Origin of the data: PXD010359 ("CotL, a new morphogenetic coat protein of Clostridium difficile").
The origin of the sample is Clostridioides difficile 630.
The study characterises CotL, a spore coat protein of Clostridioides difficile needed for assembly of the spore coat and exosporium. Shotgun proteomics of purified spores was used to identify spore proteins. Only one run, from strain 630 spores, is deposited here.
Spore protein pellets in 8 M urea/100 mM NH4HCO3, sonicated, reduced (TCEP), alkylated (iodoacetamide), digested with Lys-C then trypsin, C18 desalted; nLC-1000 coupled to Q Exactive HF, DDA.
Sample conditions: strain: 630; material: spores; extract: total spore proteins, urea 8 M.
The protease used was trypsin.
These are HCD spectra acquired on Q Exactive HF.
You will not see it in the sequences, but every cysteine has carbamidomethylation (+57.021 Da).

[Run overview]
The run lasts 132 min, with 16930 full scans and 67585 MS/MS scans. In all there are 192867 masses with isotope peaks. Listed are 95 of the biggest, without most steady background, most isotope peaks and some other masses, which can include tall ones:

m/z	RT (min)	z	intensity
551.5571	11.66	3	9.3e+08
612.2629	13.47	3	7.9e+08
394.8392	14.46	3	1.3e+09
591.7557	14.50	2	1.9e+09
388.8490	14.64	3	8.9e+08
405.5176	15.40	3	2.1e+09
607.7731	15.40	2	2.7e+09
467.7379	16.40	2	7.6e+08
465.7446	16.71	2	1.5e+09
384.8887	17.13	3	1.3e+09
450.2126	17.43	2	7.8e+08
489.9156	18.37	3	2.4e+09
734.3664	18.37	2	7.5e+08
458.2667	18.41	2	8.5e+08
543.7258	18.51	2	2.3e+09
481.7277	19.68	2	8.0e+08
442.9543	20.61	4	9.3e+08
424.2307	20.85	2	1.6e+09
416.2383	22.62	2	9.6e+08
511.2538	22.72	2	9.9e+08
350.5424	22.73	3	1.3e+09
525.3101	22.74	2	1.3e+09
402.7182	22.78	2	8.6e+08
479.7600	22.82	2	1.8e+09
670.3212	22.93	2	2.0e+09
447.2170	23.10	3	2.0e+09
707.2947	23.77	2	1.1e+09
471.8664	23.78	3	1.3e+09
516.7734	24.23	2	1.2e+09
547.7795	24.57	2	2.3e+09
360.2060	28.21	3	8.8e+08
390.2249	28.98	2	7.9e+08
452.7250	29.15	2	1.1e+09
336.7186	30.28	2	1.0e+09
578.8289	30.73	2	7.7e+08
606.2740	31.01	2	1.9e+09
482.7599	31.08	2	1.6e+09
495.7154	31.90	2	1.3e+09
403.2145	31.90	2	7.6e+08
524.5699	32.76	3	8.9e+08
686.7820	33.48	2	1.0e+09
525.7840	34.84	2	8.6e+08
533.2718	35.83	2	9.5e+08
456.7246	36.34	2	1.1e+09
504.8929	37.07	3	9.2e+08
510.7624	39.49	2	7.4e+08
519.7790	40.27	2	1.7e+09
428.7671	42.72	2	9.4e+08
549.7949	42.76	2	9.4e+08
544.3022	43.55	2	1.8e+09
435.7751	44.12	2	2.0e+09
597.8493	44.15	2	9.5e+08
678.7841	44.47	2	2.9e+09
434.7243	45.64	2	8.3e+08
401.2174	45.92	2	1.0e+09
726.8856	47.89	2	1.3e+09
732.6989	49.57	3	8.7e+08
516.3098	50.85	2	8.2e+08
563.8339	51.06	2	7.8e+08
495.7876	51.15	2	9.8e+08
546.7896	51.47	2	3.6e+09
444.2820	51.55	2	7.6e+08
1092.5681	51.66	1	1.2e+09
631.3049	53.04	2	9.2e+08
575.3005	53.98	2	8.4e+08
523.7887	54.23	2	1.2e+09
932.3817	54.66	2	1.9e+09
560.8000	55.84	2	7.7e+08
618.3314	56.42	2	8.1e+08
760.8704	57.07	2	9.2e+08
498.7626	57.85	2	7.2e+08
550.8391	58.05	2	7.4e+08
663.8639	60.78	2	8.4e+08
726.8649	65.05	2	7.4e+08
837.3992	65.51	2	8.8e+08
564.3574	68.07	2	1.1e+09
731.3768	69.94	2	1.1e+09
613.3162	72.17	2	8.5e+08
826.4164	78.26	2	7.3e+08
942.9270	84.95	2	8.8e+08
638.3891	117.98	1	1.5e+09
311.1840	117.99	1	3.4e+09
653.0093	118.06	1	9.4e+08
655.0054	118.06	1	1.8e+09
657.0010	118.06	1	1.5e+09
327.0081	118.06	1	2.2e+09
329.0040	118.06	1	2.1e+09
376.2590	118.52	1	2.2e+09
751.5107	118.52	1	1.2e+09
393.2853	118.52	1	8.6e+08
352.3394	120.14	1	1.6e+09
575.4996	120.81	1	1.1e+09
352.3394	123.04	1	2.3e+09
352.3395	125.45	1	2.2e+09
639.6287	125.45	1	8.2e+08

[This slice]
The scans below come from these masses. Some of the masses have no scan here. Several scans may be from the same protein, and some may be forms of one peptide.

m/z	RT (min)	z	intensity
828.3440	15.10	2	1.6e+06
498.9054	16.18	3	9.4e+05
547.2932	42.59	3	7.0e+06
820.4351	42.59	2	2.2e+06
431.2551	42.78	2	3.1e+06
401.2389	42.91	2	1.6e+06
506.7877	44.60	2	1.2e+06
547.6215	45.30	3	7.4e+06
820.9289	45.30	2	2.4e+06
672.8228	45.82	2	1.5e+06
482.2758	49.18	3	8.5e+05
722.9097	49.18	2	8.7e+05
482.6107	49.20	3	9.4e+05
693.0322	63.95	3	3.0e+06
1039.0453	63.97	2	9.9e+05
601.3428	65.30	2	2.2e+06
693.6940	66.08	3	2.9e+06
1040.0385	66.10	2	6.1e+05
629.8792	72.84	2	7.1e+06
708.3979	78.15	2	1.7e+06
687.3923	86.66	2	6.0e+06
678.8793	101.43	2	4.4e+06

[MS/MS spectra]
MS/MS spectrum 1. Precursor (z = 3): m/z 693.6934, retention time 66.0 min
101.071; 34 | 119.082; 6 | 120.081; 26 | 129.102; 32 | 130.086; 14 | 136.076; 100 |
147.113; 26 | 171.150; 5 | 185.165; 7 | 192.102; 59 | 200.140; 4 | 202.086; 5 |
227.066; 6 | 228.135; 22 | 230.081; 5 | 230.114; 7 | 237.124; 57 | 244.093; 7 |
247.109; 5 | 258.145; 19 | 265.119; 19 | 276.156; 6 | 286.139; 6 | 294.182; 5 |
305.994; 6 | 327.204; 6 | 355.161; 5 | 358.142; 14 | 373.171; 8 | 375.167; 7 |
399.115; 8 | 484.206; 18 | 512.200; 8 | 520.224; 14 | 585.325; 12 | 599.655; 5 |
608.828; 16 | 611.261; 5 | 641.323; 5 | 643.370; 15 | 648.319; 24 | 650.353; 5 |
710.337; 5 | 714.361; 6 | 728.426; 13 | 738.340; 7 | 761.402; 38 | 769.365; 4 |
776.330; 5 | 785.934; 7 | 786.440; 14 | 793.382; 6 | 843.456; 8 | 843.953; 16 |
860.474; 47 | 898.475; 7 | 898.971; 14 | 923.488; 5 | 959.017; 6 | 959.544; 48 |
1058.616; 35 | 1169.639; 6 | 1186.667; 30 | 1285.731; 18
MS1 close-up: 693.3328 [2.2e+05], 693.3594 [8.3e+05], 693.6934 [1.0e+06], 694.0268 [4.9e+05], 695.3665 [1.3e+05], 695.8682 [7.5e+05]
Explained peaks:
m/z 147.113: y1+
m/z 276.156: y2+
m/z 520.224: y4+
m/z 648.319: y5+
m/z 761.402: y6+
m/z 860.474: y7+
m/z 959.544: y8+
m/z 1058.616: y9+
m/z 1186.667: y10+
m/z 1285.731: y11+
m/z 643.370: y11++
m/z 728.426: y13++
m/z 785.934: y14++
m/z 843.456: y15++
m/z 265.119: b2+
m/z 129.102: y1-H2O+
m/z 130.086: y1-NH3+
m/z 258.145: y2-H2O+
m/z 1169.639: y10-NH3+
m/z 585.325: y10-NH3++
m/z 898.475: y16-H2O++
m/z 898.971: y16-NH3++
m/z 247.109: b2-H2O+
m/z 375.167: b3-H2O+
m/z 237.124: a2+
m/z 200.140: internal VQ-CO
m/z 228.135: internal VQ
m/z 230.114: internal TQ
m/z 244.093: internal QD
m/z 286.139: internal N(+0.98)GI
m/z 327.204: internal VQV
m/z 355.161: internal KDE-H2O
m/z 373.171: internal KDE
m/z 101.071: immonium Q
m/z 136.076: immonium Y
m/z 786.440: y14++ isotope
m/z 843.953: y15++ isotope
Putative peptide: YTQDN(+0.98)GIVQVVVLKDEEK selected as M+1 (90%)
Protein: histidine kinase (CD630_26370, Q182X0)

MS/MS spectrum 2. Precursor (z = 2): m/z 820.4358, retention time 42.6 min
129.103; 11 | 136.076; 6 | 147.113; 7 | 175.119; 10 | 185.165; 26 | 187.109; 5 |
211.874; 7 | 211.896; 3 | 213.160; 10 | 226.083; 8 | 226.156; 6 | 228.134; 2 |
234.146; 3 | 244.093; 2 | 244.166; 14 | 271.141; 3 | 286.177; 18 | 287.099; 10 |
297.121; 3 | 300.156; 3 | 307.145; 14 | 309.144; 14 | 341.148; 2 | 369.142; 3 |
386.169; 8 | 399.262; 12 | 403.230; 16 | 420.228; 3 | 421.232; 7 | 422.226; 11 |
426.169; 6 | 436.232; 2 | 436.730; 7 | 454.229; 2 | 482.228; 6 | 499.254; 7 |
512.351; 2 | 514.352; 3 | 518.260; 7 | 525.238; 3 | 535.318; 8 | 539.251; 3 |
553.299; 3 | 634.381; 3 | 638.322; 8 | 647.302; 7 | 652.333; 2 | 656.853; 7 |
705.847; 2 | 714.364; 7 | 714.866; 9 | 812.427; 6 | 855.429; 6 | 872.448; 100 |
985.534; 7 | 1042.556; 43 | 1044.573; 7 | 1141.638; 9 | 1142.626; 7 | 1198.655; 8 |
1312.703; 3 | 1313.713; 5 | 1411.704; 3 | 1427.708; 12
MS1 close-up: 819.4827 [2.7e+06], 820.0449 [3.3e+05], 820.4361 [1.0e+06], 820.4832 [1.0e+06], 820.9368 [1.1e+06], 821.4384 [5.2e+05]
Explained peaks:
m/z 175.119: y1+
m/z 403.230: y3+
m/z 518.260: y4+
m/z 647.302: y5+
m/z 872.448: y7+
m/z 436.730: y7++
m/z 985.534: y8+
m/z 1042.556: y9+
m/z 1141.638: y10+
m/z 1198.655: y11+
m/z 1312.703: y12+
m/z 656.853: y12++
m/z 1427.708: y13+
m/z 714.364: y13++
m/z 213.160: b2+
m/z 499.254: b5+
m/z 855.429: y7-NH3+
m/z 705.847: y13-NH3++
m/z 482.228: b5-NH3+
m/z 638.322: b7-NH3+
m/z 553.299: b11-NH3++
m/z 185.165: a2+
m/z 226.156: internal PK
m/z 271.141: internal NGV
m/z 287.099: internal DNG
m/z 386.169: internal DNGV
m/z 714.866: y13++ isotope
Putative peptide: VIDNGVGIPKEDVER (99%)
Protein: histidine kinase (CD630_26370, Q182X0)

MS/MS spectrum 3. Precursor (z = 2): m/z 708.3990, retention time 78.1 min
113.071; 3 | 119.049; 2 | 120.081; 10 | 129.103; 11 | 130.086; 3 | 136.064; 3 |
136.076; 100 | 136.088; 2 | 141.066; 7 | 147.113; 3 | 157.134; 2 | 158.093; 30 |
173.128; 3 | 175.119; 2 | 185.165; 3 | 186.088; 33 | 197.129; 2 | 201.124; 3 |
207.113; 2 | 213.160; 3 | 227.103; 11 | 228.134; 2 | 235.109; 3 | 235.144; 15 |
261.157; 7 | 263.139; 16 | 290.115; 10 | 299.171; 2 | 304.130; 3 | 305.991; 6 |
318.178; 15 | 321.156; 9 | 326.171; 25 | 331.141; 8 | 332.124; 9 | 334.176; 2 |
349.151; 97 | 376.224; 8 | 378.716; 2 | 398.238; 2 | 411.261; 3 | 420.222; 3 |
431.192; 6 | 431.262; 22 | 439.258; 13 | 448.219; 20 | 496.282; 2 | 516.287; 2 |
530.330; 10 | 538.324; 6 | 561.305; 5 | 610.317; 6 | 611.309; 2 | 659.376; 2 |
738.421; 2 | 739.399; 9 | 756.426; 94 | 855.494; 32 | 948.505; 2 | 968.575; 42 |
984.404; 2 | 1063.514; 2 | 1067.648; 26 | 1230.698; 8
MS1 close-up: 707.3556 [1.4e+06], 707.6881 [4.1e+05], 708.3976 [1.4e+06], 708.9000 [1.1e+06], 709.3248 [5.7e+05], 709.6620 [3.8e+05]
Explained peaks:
m/z 147.113: y1+
m/z 261.157: y2+
m/z 318.178: y3+
m/z 431.262: y4+
m/z 530.330: y5+
m/z 659.376: y6+
m/z 756.426: y7+
m/z 378.716: y7++
m/z 855.494: y8+
m/z 968.575: y9+
m/z 1067.648: y10+
m/z 186.088: b2+
m/z 349.151: b3+
m/z 448.219: b4+
m/z 561.305: b5+
m/z 129.103: y1-H2O+
m/z 130.086: y1-NH3+
m/z 738.421: y7-H2O+
m/z 331.141: b3-H2O+
m/z 332.124: b3-NH3+
m/z 431.192: b4-NH3+
m/z 158.093: a2+
m/z 321.156: a3+
m/z 420.222: a4+
m/z 185.165: internal VI-CO
m/z 197.129: internal VP
m/z 207.113: internal AY-CO
m/z 213.160: internal VI
m/z 227.103: internal PE
m/z 235.109: internal AY
m/z 235.144: internal YV-CO
m/z 263.139: internal YV
m/z 326.171: internal VPE
m/z 334.176: internal AYV
m/z 376.224: internal YVI
m/z 439.258: internal IVPE
m/z 610.317: internal PEVLGN
m/z 136.076: immonium Y
Putative peptide: NAYVIVPEVLGNK (99%)
Protein: L,D-TPase catalytic domain-containing protein (CD630_29630, Q184F4)

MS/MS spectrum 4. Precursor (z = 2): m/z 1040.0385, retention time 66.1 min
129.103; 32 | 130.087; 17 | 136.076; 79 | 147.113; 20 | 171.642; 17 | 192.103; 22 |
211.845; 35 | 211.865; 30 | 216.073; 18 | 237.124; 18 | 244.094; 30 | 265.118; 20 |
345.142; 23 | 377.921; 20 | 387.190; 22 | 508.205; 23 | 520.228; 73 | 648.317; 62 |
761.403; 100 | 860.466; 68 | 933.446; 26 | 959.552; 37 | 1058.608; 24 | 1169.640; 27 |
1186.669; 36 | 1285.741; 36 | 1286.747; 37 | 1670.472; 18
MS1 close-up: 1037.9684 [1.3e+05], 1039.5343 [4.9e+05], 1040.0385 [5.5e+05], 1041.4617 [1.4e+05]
Explained peaks:
m/z 147.113: y1+
m/z 520.228: y4+
m/z 648.317: y5+
m/z 761.403: y6+
m/z 860.466: y7+
m/z 959.552: y8+
m/z 1058.608: y9+
m/z 1186.669: y10+
m/z 1285.741: y11+
m/z 265.118: b2+
m/z 508.205: b4+
m/z 129.103: y1-H2O+
m/z 130.087: y1-NH3+
m/z 387.190: y3-H2O+
m/z 1169.640: y10-NH3+
m/z 237.124: a2+
m/z 244.094: internal QD
m/z 345.142: internal TQD
m/z 136.076: immonium Y
m/z 1286.747: y11+ isotope
Putative peptide: YTQDN(+0.98)GIVQVVVLKDEEK selected as M+1 (85%)
Protein: histidine kinase (CD630_26370, Q182X0)

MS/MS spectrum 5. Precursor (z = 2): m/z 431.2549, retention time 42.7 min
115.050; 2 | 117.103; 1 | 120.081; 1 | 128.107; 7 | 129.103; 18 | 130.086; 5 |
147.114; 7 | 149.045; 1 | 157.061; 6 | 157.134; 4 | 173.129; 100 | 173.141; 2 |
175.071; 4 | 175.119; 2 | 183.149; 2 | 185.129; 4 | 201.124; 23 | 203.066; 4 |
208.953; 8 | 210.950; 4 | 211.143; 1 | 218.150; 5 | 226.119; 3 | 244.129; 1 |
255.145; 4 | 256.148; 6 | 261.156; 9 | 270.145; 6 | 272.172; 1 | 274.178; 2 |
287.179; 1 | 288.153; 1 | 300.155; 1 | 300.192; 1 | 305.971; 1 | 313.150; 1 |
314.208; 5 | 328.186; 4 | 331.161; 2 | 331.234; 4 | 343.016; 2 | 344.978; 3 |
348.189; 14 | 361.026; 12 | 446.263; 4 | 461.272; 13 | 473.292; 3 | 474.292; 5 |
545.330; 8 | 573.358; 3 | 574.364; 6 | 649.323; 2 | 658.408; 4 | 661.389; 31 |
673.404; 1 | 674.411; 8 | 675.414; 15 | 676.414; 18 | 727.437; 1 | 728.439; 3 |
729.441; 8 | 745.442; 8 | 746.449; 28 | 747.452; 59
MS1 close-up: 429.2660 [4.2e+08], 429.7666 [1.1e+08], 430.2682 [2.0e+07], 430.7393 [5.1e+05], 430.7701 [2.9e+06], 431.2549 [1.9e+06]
Explained peaks:
m/z 147.114: y1+
m/z 261.156: y2+
m/z 348.189: y3+
m/z 461.272: y4+
m/z 661.389: y6+
m/z 201.124: b2+
m/z 288.153: b3+
m/z 129.103: y1-H2O+
m/z 130.086: y1-NH3+
m/z 244.129: y2-NH3+
m/z 331.161: y3-NH3+
m/z 270.145: b3-H2O+
m/z 173.129: a2+
m/z 314.208: internal ISI
Putative peptide: SISILSNK (99%)
Protein: histidine kinase (CD630_26370, Q182X0)

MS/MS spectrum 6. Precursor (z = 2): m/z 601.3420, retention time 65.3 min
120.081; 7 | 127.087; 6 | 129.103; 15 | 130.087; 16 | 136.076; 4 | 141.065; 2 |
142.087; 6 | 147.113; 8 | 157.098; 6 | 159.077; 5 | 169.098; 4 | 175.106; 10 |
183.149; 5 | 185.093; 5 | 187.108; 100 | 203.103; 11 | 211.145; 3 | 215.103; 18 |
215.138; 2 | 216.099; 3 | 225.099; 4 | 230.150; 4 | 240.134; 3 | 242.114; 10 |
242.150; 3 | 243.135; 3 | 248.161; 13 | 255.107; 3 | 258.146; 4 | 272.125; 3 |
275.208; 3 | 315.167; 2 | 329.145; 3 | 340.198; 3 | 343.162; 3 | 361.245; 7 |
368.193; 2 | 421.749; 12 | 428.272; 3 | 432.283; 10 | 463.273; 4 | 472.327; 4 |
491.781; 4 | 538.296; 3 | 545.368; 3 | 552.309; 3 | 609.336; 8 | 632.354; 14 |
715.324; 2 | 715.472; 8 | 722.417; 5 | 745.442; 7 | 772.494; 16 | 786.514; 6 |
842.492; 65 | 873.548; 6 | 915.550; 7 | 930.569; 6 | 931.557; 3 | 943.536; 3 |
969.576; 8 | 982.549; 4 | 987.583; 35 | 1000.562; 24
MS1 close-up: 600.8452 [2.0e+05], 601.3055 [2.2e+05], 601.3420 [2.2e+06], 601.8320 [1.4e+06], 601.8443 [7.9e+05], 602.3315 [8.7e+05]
Explained peaks:
m/z 147.113: y1+
m/z 248.161: y2+
m/z 361.245: y3+
m/z 432.283: y4+
m/z 545.368: y5+
m/z 715.472: y7+
m/z 772.494: y8+
m/z 873.548: y9+
m/z 930.569: y10+
m/z 987.583: y11+
m/z 215.103: b2+
m/z 272.125: b3+
m/z 329.145: b4+
m/z 129.103: y1-H2O+
m/z 130.087: y1-NH3+
m/z 230.150: y2-H2O+
m/z 428.272: y9-H2O++
m/z 969.576: y11-H2O+
m/z 187.108: a2+
m/z 141.065: internal GT-H2O
m/z 157.098: internal VG
m/z 159.077: internal GT
m/z 215.138: internal IT
m/z 216.099: internal GGT
m/z 242.150: internal GLA
m/z 315.167: internal VGGT
Putative peptide: DVGGTGLGLAITK (99%)
Protein: histidine kinase (CD630_26370, Q182X0)
Likely co-fragmented peptide: TTGTPLCAIIR (2+), giving b2+ 203.103, y4+ 472.327, y5+ 632.354, y6+ 745.442, y7+ 842.492, y8+ 943.536, y9+ 1000.562

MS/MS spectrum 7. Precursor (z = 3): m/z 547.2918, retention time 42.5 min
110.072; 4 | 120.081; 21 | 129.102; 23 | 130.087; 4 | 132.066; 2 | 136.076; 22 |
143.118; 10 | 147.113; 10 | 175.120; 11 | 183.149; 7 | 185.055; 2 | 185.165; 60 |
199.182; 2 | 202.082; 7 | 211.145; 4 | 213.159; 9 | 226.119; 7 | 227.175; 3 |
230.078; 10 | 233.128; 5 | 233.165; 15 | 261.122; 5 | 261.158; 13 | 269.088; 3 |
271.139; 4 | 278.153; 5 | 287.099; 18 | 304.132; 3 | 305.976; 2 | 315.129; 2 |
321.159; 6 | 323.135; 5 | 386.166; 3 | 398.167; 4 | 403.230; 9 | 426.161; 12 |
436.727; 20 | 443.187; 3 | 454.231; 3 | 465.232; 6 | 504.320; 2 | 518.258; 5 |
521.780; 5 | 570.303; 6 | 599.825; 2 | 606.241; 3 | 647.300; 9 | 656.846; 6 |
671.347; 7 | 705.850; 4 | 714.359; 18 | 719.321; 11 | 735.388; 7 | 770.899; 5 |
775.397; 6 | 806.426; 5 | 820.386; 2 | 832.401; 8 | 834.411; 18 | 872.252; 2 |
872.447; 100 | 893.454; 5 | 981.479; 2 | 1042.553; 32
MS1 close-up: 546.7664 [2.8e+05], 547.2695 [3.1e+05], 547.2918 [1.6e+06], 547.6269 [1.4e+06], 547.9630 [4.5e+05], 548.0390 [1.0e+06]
Same neutral mass as scan 2, at another charge and at about the same time. The peaks in common include that scan's y3+, y4+, y5+, y7+, y7++, y9+, y12++ and y13++.
Explained peaks:
m/z 175.120: y1+
m/z 403.230: y3+
m/z 518.258: y4+
m/z 647.300: y5+
m/z 775.397: y6+
m/z 872.447: y7+
m/z 436.727: y7++
m/z 1042.553: y9+
m/z 521.780: y9++
m/z 599.825: y11++
m/z 656.846: y12++
m/z 714.359: y13++
m/z 770.899: y14++
m/z 213.159: b2+
m/z 705.850: y13-NH3++
m/z 185.165: a2+
m/z 183.149: internal IP-CO
m/z 202.082: internal DN-CO
m/z 211.145: internal IP
m/z 230.078: internal DN
m/z 271.139: internal NGV
m/z 287.099: internal DNG
m/z 386.166: internal DNGV
Putative peptide: VIDNGVGIPKEDVER (99%)
Protein: histidine kinase (CD630_26370, Q182X0)

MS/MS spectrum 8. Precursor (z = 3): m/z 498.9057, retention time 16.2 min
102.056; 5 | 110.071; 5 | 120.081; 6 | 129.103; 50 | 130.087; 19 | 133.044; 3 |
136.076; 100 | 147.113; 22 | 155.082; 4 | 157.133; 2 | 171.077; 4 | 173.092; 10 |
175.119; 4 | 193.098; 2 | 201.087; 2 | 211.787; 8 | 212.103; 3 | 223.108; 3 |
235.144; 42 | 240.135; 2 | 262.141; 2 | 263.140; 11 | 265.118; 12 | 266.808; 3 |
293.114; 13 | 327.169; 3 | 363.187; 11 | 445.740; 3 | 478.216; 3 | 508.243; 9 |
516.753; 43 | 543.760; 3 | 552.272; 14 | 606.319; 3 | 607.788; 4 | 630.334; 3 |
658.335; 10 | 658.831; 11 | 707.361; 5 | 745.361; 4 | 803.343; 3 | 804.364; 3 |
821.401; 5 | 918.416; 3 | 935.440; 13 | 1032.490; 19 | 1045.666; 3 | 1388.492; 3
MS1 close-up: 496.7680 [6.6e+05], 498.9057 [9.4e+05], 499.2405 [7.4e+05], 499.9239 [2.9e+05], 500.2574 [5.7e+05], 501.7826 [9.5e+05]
Explained peaks:
m/z 147.113: y1+
m/z 363.187: y3+
m/z 478.216: y4+
m/z 606.319: y5+
m/z 707.361: y6+
m/z 821.401: y7+
m/z 935.440: y8+
m/z 1032.490: y9+
m/z 516.753: y9++
m/z 552.272: y10++
m/z 263.140: b2+
m/z 129.103: y1-H2O+
m/z 130.087: y1-NH3+
m/z 173.092: y3-H2O++
m/z 804.364: y7-NH3+
m/z 918.416: y8-NH3+
m/z 508.243: y9-NH3++
m/z 543.760: y10-NH3++
m/z 607.788: y11-H2O++
m/z 235.144: a2+
m/z 201.087: internal EA
m/z 212.103: internal PN
m/z 265.118: internal YE-CO
m/z 293.114: internal YE
m/z 102.056: immonium E
m/z 136.076: immonium Y
Putative peptide: VYEAPNNTKDSEK (99%)
Protein: L,D-TPase catalytic domain-containing protein (CD630_29630, Q184F4)

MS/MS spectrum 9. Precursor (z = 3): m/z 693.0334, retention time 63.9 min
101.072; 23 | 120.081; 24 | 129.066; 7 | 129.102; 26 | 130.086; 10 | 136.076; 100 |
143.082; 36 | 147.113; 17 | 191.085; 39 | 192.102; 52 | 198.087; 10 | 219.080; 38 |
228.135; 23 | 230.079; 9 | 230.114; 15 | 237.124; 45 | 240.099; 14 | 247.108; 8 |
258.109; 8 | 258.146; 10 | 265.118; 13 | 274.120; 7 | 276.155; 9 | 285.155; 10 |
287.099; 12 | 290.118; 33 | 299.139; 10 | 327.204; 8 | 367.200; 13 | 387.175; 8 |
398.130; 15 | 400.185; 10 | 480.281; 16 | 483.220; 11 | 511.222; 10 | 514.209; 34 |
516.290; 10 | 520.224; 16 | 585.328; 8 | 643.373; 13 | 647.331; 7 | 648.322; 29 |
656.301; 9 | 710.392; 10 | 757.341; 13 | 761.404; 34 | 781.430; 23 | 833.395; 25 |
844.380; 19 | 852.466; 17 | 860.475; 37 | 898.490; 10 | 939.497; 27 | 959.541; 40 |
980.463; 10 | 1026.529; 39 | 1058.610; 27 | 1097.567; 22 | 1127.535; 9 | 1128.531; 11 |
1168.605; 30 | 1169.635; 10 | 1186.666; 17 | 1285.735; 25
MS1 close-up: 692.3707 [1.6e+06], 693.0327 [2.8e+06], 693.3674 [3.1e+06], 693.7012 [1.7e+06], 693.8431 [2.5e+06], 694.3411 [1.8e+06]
Explained peaks:
m/z 147.113: y1+
m/z 276.155: y2+
m/z 520.224: y4+
m/z 648.322: y5+
m/z 761.404: y6+
m/z 860.475: y7+
m/z 959.541: y8+
m/z 480.281: y8++
m/z 1058.610: y9+
m/z 1186.666: y10+
m/z 1285.735: y11+
m/z 643.373: y11++
m/z 265.118: b2+
m/z 129.102: y1-H2O+
m/z 130.086: y1-NH3+
m/z 258.146: y2-H2O+
m/z 1169.635: y10-NH3+
m/z 585.328: y10-NH3++
m/z 247.108: b2-H2O+
m/z 237.124: a2+
m/z 285.155: internal NGI
m/z 287.099: internal DNG
m/z 327.204: internal VQV
m/z 400.185: internal DNGI
m/z 101.072: immonium Q
m/z 136.076: immonium Y
Putative peptide: YTQDNGIVQVVVLKDEEK (99%)
Protein: histidine kinase (CD630_26370, Q182X0)
Likely co-fragmented peptide: SMAASSAAMVLGYK (2+), giving b2+ 219.080, b3+ 290.118, y3+ 367.200, y6+ 710.392, y7+ 781.430, y8+ 852.466, y9+ 939.497, y10+ 1026.529, y11+ 1097.567, y12+ 1168.605

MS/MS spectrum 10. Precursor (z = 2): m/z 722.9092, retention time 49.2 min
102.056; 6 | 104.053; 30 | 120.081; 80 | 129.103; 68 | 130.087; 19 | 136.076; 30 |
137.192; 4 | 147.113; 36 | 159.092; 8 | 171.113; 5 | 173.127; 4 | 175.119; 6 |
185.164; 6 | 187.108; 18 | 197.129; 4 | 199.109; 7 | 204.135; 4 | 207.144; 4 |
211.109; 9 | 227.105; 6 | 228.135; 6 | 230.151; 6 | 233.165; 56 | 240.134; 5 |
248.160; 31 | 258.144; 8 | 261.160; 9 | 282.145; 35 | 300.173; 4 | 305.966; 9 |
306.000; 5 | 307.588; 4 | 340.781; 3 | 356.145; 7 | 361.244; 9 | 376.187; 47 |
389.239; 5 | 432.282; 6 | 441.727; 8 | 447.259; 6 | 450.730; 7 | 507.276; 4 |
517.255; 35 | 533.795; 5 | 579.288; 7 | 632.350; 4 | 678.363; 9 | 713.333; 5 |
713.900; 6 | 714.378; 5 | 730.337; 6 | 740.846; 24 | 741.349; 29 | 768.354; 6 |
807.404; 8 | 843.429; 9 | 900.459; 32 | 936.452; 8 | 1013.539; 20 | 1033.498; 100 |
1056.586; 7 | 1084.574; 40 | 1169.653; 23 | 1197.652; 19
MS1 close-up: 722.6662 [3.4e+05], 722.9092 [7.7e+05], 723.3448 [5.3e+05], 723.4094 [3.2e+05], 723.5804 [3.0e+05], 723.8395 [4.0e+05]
Relative to scan 6, this peptide measures about 243.13 Da heavier. The peaks in common include scan 6's y1+, y2+, y3+ and y4+.
Explained peaks:
m/z 147.113: y1+
m/z 248.160: y2+
m/z 361.244: y3+
m/z 432.282: y4+
m/z 843.429: b9+
m/z 900.459: b10+
m/z 450.730: b10++
m/z 1013.539: b11+
m/z 507.276: b11++
m/z 1084.574: b12+
m/z 1197.652: b13+
m/z 129.103: y1-H2O+
m/z 130.087: y1-NH3+
m/z 230.151: y2-H2O+
m/z 441.727: b10-H2O++
m/z 713.900: p-H2O++
m/z 228.135: internal GLG
Putative peptide: SRDVGGTGLGLAITK (95%)
Protein: histidine kinase (CD630_26370, Q182X0)

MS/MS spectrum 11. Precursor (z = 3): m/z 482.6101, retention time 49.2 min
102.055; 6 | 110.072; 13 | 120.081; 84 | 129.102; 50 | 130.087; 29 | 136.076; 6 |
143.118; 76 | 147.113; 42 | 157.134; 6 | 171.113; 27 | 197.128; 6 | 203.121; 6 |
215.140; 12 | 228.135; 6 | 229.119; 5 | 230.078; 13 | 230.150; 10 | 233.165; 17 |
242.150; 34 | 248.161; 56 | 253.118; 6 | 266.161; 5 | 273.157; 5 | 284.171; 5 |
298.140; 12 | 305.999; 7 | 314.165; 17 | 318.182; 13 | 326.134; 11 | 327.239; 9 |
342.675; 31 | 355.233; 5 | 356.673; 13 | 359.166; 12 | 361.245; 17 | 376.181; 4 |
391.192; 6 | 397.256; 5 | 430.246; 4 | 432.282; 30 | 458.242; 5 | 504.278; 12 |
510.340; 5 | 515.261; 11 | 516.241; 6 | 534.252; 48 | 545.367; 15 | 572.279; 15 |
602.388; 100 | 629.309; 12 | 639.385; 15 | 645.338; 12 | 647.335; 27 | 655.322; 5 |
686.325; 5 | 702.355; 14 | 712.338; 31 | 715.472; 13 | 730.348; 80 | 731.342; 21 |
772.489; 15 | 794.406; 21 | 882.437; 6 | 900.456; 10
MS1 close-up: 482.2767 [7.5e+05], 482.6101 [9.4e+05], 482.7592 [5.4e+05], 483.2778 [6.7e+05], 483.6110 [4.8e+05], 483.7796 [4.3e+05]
Explained peaks:
m/z 147.113: y1+
m/z 248.161: y2+
m/z 361.245: y3+
m/z 432.282: y4+
m/z 545.367: y5+
m/z 602.388: y6+
m/z 715.472: y7+
m/z 772.489: y8+
m/z 359.166: b3+
m/z 515.261: b5+
m/z 572.279: b6+
m/z 730.348: b8+
m/z 900.456: b10+
m/z 129.102: y1-H2O+
m/z 130.087: y1-NH3+
m/z 230.150: y2-H2O+
m/z 655.322: b7-H2O+
m/z 712.338: b8-H2O+
m/z 356.673: b8-H2O++
m/z 882.437: b10-H2O+
m/z 702.355: a8+
m/z 143.118: internal GL-CO
m/z 171.113: internal GL
m/z 197.128: internal IT-H2O
m/z 215.140: internal IT
m/z 228.135: internal GLG
m/z 242.150: internal GLA
m/z 355.233: internal LGLA
Putative peptide: SRDVGGTGLGLAITK selected as M+1 (99%)
Protein: histidine kinase (CD630_26370, Q182X0)

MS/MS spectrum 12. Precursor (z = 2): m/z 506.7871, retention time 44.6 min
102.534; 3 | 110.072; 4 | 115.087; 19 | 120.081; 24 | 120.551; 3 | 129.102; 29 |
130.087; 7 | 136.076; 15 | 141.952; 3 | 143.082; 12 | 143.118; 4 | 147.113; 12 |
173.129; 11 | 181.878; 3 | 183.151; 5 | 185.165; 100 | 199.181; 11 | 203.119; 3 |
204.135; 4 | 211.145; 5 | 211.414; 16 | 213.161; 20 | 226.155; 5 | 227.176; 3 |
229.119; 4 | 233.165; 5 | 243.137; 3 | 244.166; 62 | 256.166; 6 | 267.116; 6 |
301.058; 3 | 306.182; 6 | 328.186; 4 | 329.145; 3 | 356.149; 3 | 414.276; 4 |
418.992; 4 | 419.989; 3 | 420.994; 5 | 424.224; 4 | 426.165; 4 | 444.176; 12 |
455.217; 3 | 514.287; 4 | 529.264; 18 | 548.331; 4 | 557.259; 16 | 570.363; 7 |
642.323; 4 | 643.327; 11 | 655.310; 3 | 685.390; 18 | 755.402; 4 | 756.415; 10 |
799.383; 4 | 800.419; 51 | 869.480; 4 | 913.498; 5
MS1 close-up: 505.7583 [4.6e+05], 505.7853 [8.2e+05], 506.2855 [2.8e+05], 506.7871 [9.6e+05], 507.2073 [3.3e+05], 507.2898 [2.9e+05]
Relative to scan 2, this peptide measures about 627.30 Da lighter. Shared peaks include that scan's b2+. Moved by the same mass: that scan's y12+ to 685.390 (y7+ here), y13+ to 800.419 (y8+ here).
Explained peaks:
m/z 147.113: y1+
m/z 244.166: y2+
m/z 414.276: y4+
m/z 570.363: y6+
m/z 685.390: y7+
m/z 800.419: y8+
m/z 913.498: y9+
m/z 213.161: b2+
m/z 328.186: b3+
m/z 129.102: y1-H2O+
m/z 130.087: y1-NH3+
m/z 226.155: y2-H2O+
m/z 185.165: a2+
m/z 183.151: internal IP-CO
m/z 211.145: internal IP
m/z 229.119: internal ID
m/z 329.145: internal N(+0.98)GVG
Putative peptide: VIDN(+0.98)GVGIPK (99%)
Protein: histidine kinase (CD630_26370, Q182X0)

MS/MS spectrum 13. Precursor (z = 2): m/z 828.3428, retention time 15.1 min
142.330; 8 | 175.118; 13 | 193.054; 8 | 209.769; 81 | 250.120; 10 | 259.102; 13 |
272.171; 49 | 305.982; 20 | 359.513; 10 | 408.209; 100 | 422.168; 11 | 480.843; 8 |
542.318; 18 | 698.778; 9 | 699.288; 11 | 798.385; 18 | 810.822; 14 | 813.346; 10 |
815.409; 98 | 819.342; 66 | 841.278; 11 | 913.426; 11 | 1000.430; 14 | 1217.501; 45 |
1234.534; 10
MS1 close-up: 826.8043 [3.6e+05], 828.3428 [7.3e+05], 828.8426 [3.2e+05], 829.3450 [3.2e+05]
Explained peaks: nothing assigned
Putative peptide: no reliable match

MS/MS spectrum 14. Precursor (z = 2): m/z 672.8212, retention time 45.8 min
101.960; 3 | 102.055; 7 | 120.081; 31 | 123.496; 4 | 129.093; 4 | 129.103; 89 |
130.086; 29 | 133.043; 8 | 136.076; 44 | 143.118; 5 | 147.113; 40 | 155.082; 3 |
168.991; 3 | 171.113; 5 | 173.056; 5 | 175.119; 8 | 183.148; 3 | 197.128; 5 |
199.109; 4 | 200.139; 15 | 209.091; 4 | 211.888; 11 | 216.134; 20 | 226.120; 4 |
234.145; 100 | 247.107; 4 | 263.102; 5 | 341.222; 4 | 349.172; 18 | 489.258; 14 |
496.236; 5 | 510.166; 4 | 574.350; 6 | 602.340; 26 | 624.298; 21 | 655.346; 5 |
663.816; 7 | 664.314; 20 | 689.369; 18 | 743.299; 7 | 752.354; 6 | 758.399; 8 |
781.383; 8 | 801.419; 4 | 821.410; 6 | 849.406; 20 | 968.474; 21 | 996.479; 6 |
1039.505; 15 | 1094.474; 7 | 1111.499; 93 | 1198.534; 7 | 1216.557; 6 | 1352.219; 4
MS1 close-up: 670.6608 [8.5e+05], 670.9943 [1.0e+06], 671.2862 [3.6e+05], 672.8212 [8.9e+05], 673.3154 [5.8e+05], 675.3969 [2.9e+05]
Explained peaks:
m/z 147.113: y1+
m/z 234.145: y2+
m/z 349.172: y3+
m/z 496.236: y4+
m/z 743.299: y6+
m/z 489.258: b4+
m/z 602.340: b5+
m/z 689.369: b6+
m/z 849.406: b7+
m/z 996.479: b8+
m/z 1111.499: b9+
m/z 1198.534: b10+
m/z 129.103: y1-H2O+
m/z 130.086: y1-NH3+
m/z 216.134: y2-H2O+
m/z 1094.474: b9-NH3+
m/z 574.350: a5+
m/z 821.410: a7+
m/z 968.474: a8+
m/z 663.816: p-H2O++
m/z 664.314: p-NH3++
m/z 263.102: internal FD
m/z 510.166: internal SCFD
m/z 120.081: immonium F
m/z 133.043: immonium C(cam)
Putative peptide: RFNALSCFDSK (99%)
Protein: L,D-TPase catalytic domain-containing protein (CD630_29630, Q184F4)

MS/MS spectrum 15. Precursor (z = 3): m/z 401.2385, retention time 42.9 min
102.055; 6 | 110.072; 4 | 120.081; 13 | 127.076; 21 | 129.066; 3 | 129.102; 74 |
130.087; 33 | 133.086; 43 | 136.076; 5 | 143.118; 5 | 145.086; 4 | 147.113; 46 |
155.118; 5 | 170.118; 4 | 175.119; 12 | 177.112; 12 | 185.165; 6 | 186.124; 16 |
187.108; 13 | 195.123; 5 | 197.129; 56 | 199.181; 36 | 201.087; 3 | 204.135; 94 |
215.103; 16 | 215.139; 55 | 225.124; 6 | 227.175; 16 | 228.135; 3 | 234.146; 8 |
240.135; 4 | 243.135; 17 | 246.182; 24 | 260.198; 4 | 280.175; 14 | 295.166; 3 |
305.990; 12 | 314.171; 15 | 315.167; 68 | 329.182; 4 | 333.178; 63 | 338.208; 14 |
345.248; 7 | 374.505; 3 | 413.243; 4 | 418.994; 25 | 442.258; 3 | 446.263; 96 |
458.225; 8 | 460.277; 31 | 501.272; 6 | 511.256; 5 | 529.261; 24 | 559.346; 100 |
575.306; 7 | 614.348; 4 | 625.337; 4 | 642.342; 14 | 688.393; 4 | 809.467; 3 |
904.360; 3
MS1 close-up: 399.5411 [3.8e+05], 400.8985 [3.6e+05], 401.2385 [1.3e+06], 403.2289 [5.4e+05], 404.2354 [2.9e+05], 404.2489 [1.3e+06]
Explained peaks:
m/z 147.113: y1+
m/z 246.182: y2+
m/z 345.248: y3+
m/z 460.277: y4+
m/z 559.346: y5+
m/z 280.175: y5++
m/z 329.182: b3+
m/z 458.225: b4+
m/z 529.261: b5+
m/z 642.342: b6+
m/z 129.102: y1-H2O+
m/z 130.087: y1-NH3+
m/z 240.135: b2-H2O+
m/z 511.256: b5-H2O+
m/z 614.348: a6+
m/z 314.171: internal EAL
m/z 413.243: internal EALV
m/z 102.055: immonium E
Putative peptide: KEAEALVDVVK selected as M+1 (90%)
Protein: L,D-TPase catalytic domain-containing protein (CD630_29630, Q184F4)

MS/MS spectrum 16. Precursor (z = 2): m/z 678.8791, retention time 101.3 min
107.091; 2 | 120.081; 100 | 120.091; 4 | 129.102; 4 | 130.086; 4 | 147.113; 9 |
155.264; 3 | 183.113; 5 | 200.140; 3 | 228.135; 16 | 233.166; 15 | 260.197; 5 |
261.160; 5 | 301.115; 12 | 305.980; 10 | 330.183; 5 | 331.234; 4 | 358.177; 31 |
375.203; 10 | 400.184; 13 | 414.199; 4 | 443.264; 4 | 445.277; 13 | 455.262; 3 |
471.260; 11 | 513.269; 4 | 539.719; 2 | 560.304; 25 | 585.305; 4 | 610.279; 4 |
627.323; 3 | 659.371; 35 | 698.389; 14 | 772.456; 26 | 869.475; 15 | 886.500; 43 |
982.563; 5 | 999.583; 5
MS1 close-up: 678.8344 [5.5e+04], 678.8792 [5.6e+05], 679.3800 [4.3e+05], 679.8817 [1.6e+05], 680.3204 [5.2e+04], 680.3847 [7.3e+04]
Explained peaks:
m/z 147.113: y1+
m/z 260.197: y2+
m/z 331.234: y3+
m/z 445.277: y4+
m/z 560.304: y5+
m/z 659.371: y6+
m/z 772.456: y7+
m/z 886.500: y8+
m/z 999.583: y9+
m/z 358.177: b3+
m/z 471.260: b4+
m/z 585.305: b5+
m/z 698.389: b6+
m/z 129.102: y1-H2O+
m/z 130.086: y1-NH3+
m/z 869.475: y8-NH3+
m/z 982.563: y9-NH3+
m/z 183.113: a2+
m/z 443.264: a4+
m/z 200.140: internal LN-CO
m/z 228.135: internal LN
m/z 233.166: internal FL-CO
m/z 261.160: internal FL
m/z 301.115: internal DNA
m/z 375.203: internal FLN
m/z 400.184: internal VDNA
m/z 414.199: internal DNAI
m/z 120.081: immonium F
Putative peptide: (-17.03)-QVFLNLVDNAIK (99%)
Protein: histidine kinase (CD630_26370, Q182X0)

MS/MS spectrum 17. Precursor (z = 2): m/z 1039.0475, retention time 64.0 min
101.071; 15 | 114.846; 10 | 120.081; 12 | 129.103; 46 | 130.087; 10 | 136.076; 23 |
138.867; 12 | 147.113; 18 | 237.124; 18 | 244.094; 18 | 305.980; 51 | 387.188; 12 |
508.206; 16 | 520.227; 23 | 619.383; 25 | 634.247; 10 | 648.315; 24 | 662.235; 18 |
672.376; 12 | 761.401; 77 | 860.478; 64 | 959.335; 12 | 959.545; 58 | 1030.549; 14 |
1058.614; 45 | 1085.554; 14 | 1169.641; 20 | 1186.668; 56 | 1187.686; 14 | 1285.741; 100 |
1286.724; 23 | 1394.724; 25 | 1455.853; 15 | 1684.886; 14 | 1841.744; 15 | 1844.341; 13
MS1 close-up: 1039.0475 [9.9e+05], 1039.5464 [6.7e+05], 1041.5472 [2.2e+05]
The same neutral mass as scan 9, in a different charge state and at about the same time. Recurring here: scan 9's y4+, y5+, y6+, y7+, y8+, y9+, y10+ and y11+.
Explained peaks:
m/z 147.113: y1+
m/z 520.227: y4+
m/z 648.315: y5+
m/z 761.401: y6+
m/z 860.478: y7+
m/z 959.545: y8+
m/z 1058.614: y9+
m/z 1186.668: y10+
m/z 1285.741: y11+
m/z 1455.853: y13+
m/z 508.206: b4+
m/z 129.103: y1-H2O+
m/z 130.087: y1-NH3+
m/z 387.188: y3-H2O+
m/z 1169.641: y10-NH3+
m/z 662.235: b6-NH3+
m/z 237.124: a2+
m/z 1030.549: p-NH3++
m/z 244.094: internal QD
m/z 101.071: immonium Q
m/z 136.076: immonium Y
Putative peptide: YTQDNGIVQVVVLKDEEK (99%)
Protein: histidine kinase (CD630_26370, Q182X0)

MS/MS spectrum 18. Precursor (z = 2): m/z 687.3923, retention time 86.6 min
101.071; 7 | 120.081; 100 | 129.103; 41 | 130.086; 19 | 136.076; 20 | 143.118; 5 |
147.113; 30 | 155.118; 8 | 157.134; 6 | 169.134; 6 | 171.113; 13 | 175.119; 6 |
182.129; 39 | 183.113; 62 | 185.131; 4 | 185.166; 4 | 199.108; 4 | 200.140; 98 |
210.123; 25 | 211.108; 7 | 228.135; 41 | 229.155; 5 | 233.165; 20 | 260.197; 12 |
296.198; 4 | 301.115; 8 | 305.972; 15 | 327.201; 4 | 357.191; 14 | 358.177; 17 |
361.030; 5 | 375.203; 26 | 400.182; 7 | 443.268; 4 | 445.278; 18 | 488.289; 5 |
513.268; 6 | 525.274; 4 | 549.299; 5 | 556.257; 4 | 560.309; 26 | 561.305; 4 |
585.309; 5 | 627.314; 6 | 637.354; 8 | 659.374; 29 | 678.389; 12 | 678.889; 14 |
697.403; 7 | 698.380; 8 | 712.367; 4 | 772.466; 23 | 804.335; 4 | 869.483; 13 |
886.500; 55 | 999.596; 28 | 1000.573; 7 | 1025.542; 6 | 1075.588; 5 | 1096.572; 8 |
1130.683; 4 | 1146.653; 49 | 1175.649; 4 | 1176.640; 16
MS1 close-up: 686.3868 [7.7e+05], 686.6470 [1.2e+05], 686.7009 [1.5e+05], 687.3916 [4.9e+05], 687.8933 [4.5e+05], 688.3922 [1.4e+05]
Compared with scan 16, the neutral mass is about 17.03 Da heavier. Shared peaks include that scan's y1+, y2+, y4+, y5+, y6+, y7+, y8+ and y9+. Shifted by that mass: scan 16's b3+ to 375.203, b4+ to 488.289.
Explained peaks:
m/z 147.113: y1+
m/z 260.197: y2+
m/z 445.278: y4+
m/z 560.309: y5+
m/z 659.374: y6+
m/z 772.466: y7+
m/z 886.500: y8+
m/z 999.596: y9+
m/z 1146.653: y10+
m/z 228.135: b2+
m/z 375.203: b3+
m/z 488.289: b4+
m/z 129.103: y1-H2O+
m/z 130.086: y1-NH3+
m/z 869.483: y8-NH3+
m/z 210.123: b2-H2O+
m/z 211.108: b2-NH3+
m/z 357.191: b3-H2O+
m/z 358.177: b3-NH3+
m/z 585.309: b5-NH3+
m/z 697.403: b6-H2O+
m/z 698.380: b6-NH3+
m/z 1025.542: b9-H2O+
m/z 1096.572: b10-H2O+
m/z 101.071: a1+
m/z 200.140: a2+
m/z 678.389: p-H2O++
m/z 678.889: p-NH3++
m/z 157.134: internal AI-CO
m/z 185.131: internal AI
m/z 301.115: internal DNA
m/z 327.201: internal NLV
m/z 400.182: internal VDNA
m/z 120.081: immonium F
Putative peptide: QVFLNLVDNAIK (99%)
Protein: histidine kinase (CD630_26370, Q182X0)

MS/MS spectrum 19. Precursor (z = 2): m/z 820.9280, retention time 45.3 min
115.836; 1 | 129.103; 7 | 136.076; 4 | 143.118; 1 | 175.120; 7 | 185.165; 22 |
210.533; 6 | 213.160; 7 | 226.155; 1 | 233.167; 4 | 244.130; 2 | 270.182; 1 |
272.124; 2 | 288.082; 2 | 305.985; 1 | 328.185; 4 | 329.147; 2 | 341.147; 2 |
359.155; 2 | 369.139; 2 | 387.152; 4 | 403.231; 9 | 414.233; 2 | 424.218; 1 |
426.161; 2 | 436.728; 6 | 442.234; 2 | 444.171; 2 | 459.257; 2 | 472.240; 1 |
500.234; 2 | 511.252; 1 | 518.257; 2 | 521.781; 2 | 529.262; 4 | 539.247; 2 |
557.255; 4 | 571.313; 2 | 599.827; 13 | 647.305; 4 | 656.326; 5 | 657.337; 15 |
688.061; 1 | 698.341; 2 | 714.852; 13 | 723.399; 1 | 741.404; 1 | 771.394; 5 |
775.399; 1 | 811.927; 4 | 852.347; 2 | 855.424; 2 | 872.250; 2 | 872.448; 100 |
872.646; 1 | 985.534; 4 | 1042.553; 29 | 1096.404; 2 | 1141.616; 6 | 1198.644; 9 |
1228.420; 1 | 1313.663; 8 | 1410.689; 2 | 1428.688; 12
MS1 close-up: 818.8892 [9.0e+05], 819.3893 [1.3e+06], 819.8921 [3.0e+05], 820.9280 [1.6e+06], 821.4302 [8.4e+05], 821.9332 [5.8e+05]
Compared with scan 2, the neutral mass is about 0.98 Da heavier. The peaks in common include scan 2's y4+, y5+, y7+, y7++, y8+, y9+, y10+ and y11+. Moved by the same mass, divided by the ion's charge: scan 2's b5+ to 500.234, y12+ to 1313.663, y12++ to 657.337, y13+ to 1428.688, y13++ to 714.852.
Explained peaks:
m/z 175.120: y1+
m/z 403.231: y3+
m/z 518.257: y4+
m/z 647.305: y5+
m/z 775.399: y6+
m/z 872.448: y7+
m/z 436.728: y7++
m/z 985.534: y8+
m/z 1042.553: y9+
m/z 521.781: y9++
m/z 1141.616: y10+
m/z 571.313: y10++
m/z 1198.644: y11+
m/z 599.827: y11++
m/z 1313.663: y12+
m/z 657.337: y12++
m/z 1428.688: y13+
m/z 714.852: y13++
m/z 771.394: y14++
m/z 213.160: b2+
m/z 328.185: b3+
m/z 500.234: b5+
m/z 656.326: b7+
m/z 855.424: y7-NH3+
m/z 1410.689: y13-H2O+
m/z 185.165: a2+
m/z 472.240: a5+
m/z 811.927: p-H2O++
m/z 226.155: internal PK
m/z 270.182: internal VGI
m/z 272.124: internal N(+0.98)GV
m/z 288.082: internal DN(+0.98)G
m/z 329.147: internal N(+0.98)GVG
m/z 387.152: internal DN(+0.98)GV
m/z 698.341: internal PKEDVE
Putative peptide: VIDN(+0.98)GVGIPKEDVER (99%)
Protein: histidine kinase (CD630_26370, Q182X0)

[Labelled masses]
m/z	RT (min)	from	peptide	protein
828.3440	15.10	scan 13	no label	-
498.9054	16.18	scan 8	VYEAPNNTKDSEK	L,D-TPase catalytic domain-containing protein (Q184F4)
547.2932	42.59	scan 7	VIDNGVGIPKEDVER	histidine kinase (Q182X0)
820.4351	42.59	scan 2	VIDNGVGIPKEDVER	histidine kinase (Q182X0)
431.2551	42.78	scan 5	SISILSNK	histidine kinase (Q182X0)
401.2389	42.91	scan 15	KEAEALVDVVK selected as M+1	L,D-TPase catalytic domain-containing protein (Q184F4)
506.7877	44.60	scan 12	VIDN(+0.98)GVGIPK	histidine kinase (Q182X0)
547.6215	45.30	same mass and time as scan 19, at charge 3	VIDN(+0.98)GVGIPKEDVER	histidine kinase (Q182X0)
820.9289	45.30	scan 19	VIDN(+0.98)GVGIPKEDVER	histidine kinase (Q182X0)
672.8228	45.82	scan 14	RFNALSCFDSK	L,D-TPase catalytic domain-containing protein (Q184F4)
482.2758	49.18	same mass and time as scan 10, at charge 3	SRDVGGTGLGLAITK	histidine kinase (Q182X0)
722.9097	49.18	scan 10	SRDVGGTGLGLAITK	histidine kinase (Q182X0)
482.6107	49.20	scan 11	SRDVGGTGLGLAITK selected as M+1	histidine kinase (Q182X0)
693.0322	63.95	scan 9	YTQDNGIVQVVVLKDEEK	histidine kinase (Q182X0)
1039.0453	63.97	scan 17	YTQDNGIVQVVVLKDEEK	histidine kinase (Q182X0)
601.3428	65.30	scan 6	DVGGTGLGLAITK	histidine kinase (Q182X0)
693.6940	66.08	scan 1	YTQDN(+0.98)GIVQVVVLKDEEK selected as M+1	histidine kinase (Q182X0)
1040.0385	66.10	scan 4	YTQDN(+0.98)GIVQVVVLKDEEK selected as M+1	histidine kinase (Q182X0)
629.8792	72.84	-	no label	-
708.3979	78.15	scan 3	NAYVIVPEVLGNK	L,D-TPase catalytic domain-containing protein (Q184F4)
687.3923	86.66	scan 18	QVFLNLVDNAIK	histidine kinase (Q182X0)
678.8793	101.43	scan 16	(-17.03)-QVFLNLVDNAIK	histidine kinase (Q182X0)

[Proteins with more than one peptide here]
- Scans 1, 2, 4, 5, 6, 7, 9, 10, 11, 12, 16, 17, 18 and 19: 7 peptides of histidine kinase (CD630_26370, Q182X0). These scans cover residues 309-316, 321-350, 355-369 and 382-396 of its 429 residues.
- Scans 3, 8, 14 and 15: 4 peptides of L,D-TPase catalytic domain-containing protein (CD630_29630, Q184F4). These scans cover residues 139-149, 166-178, 206-218 and 314-324 of its 469 residues.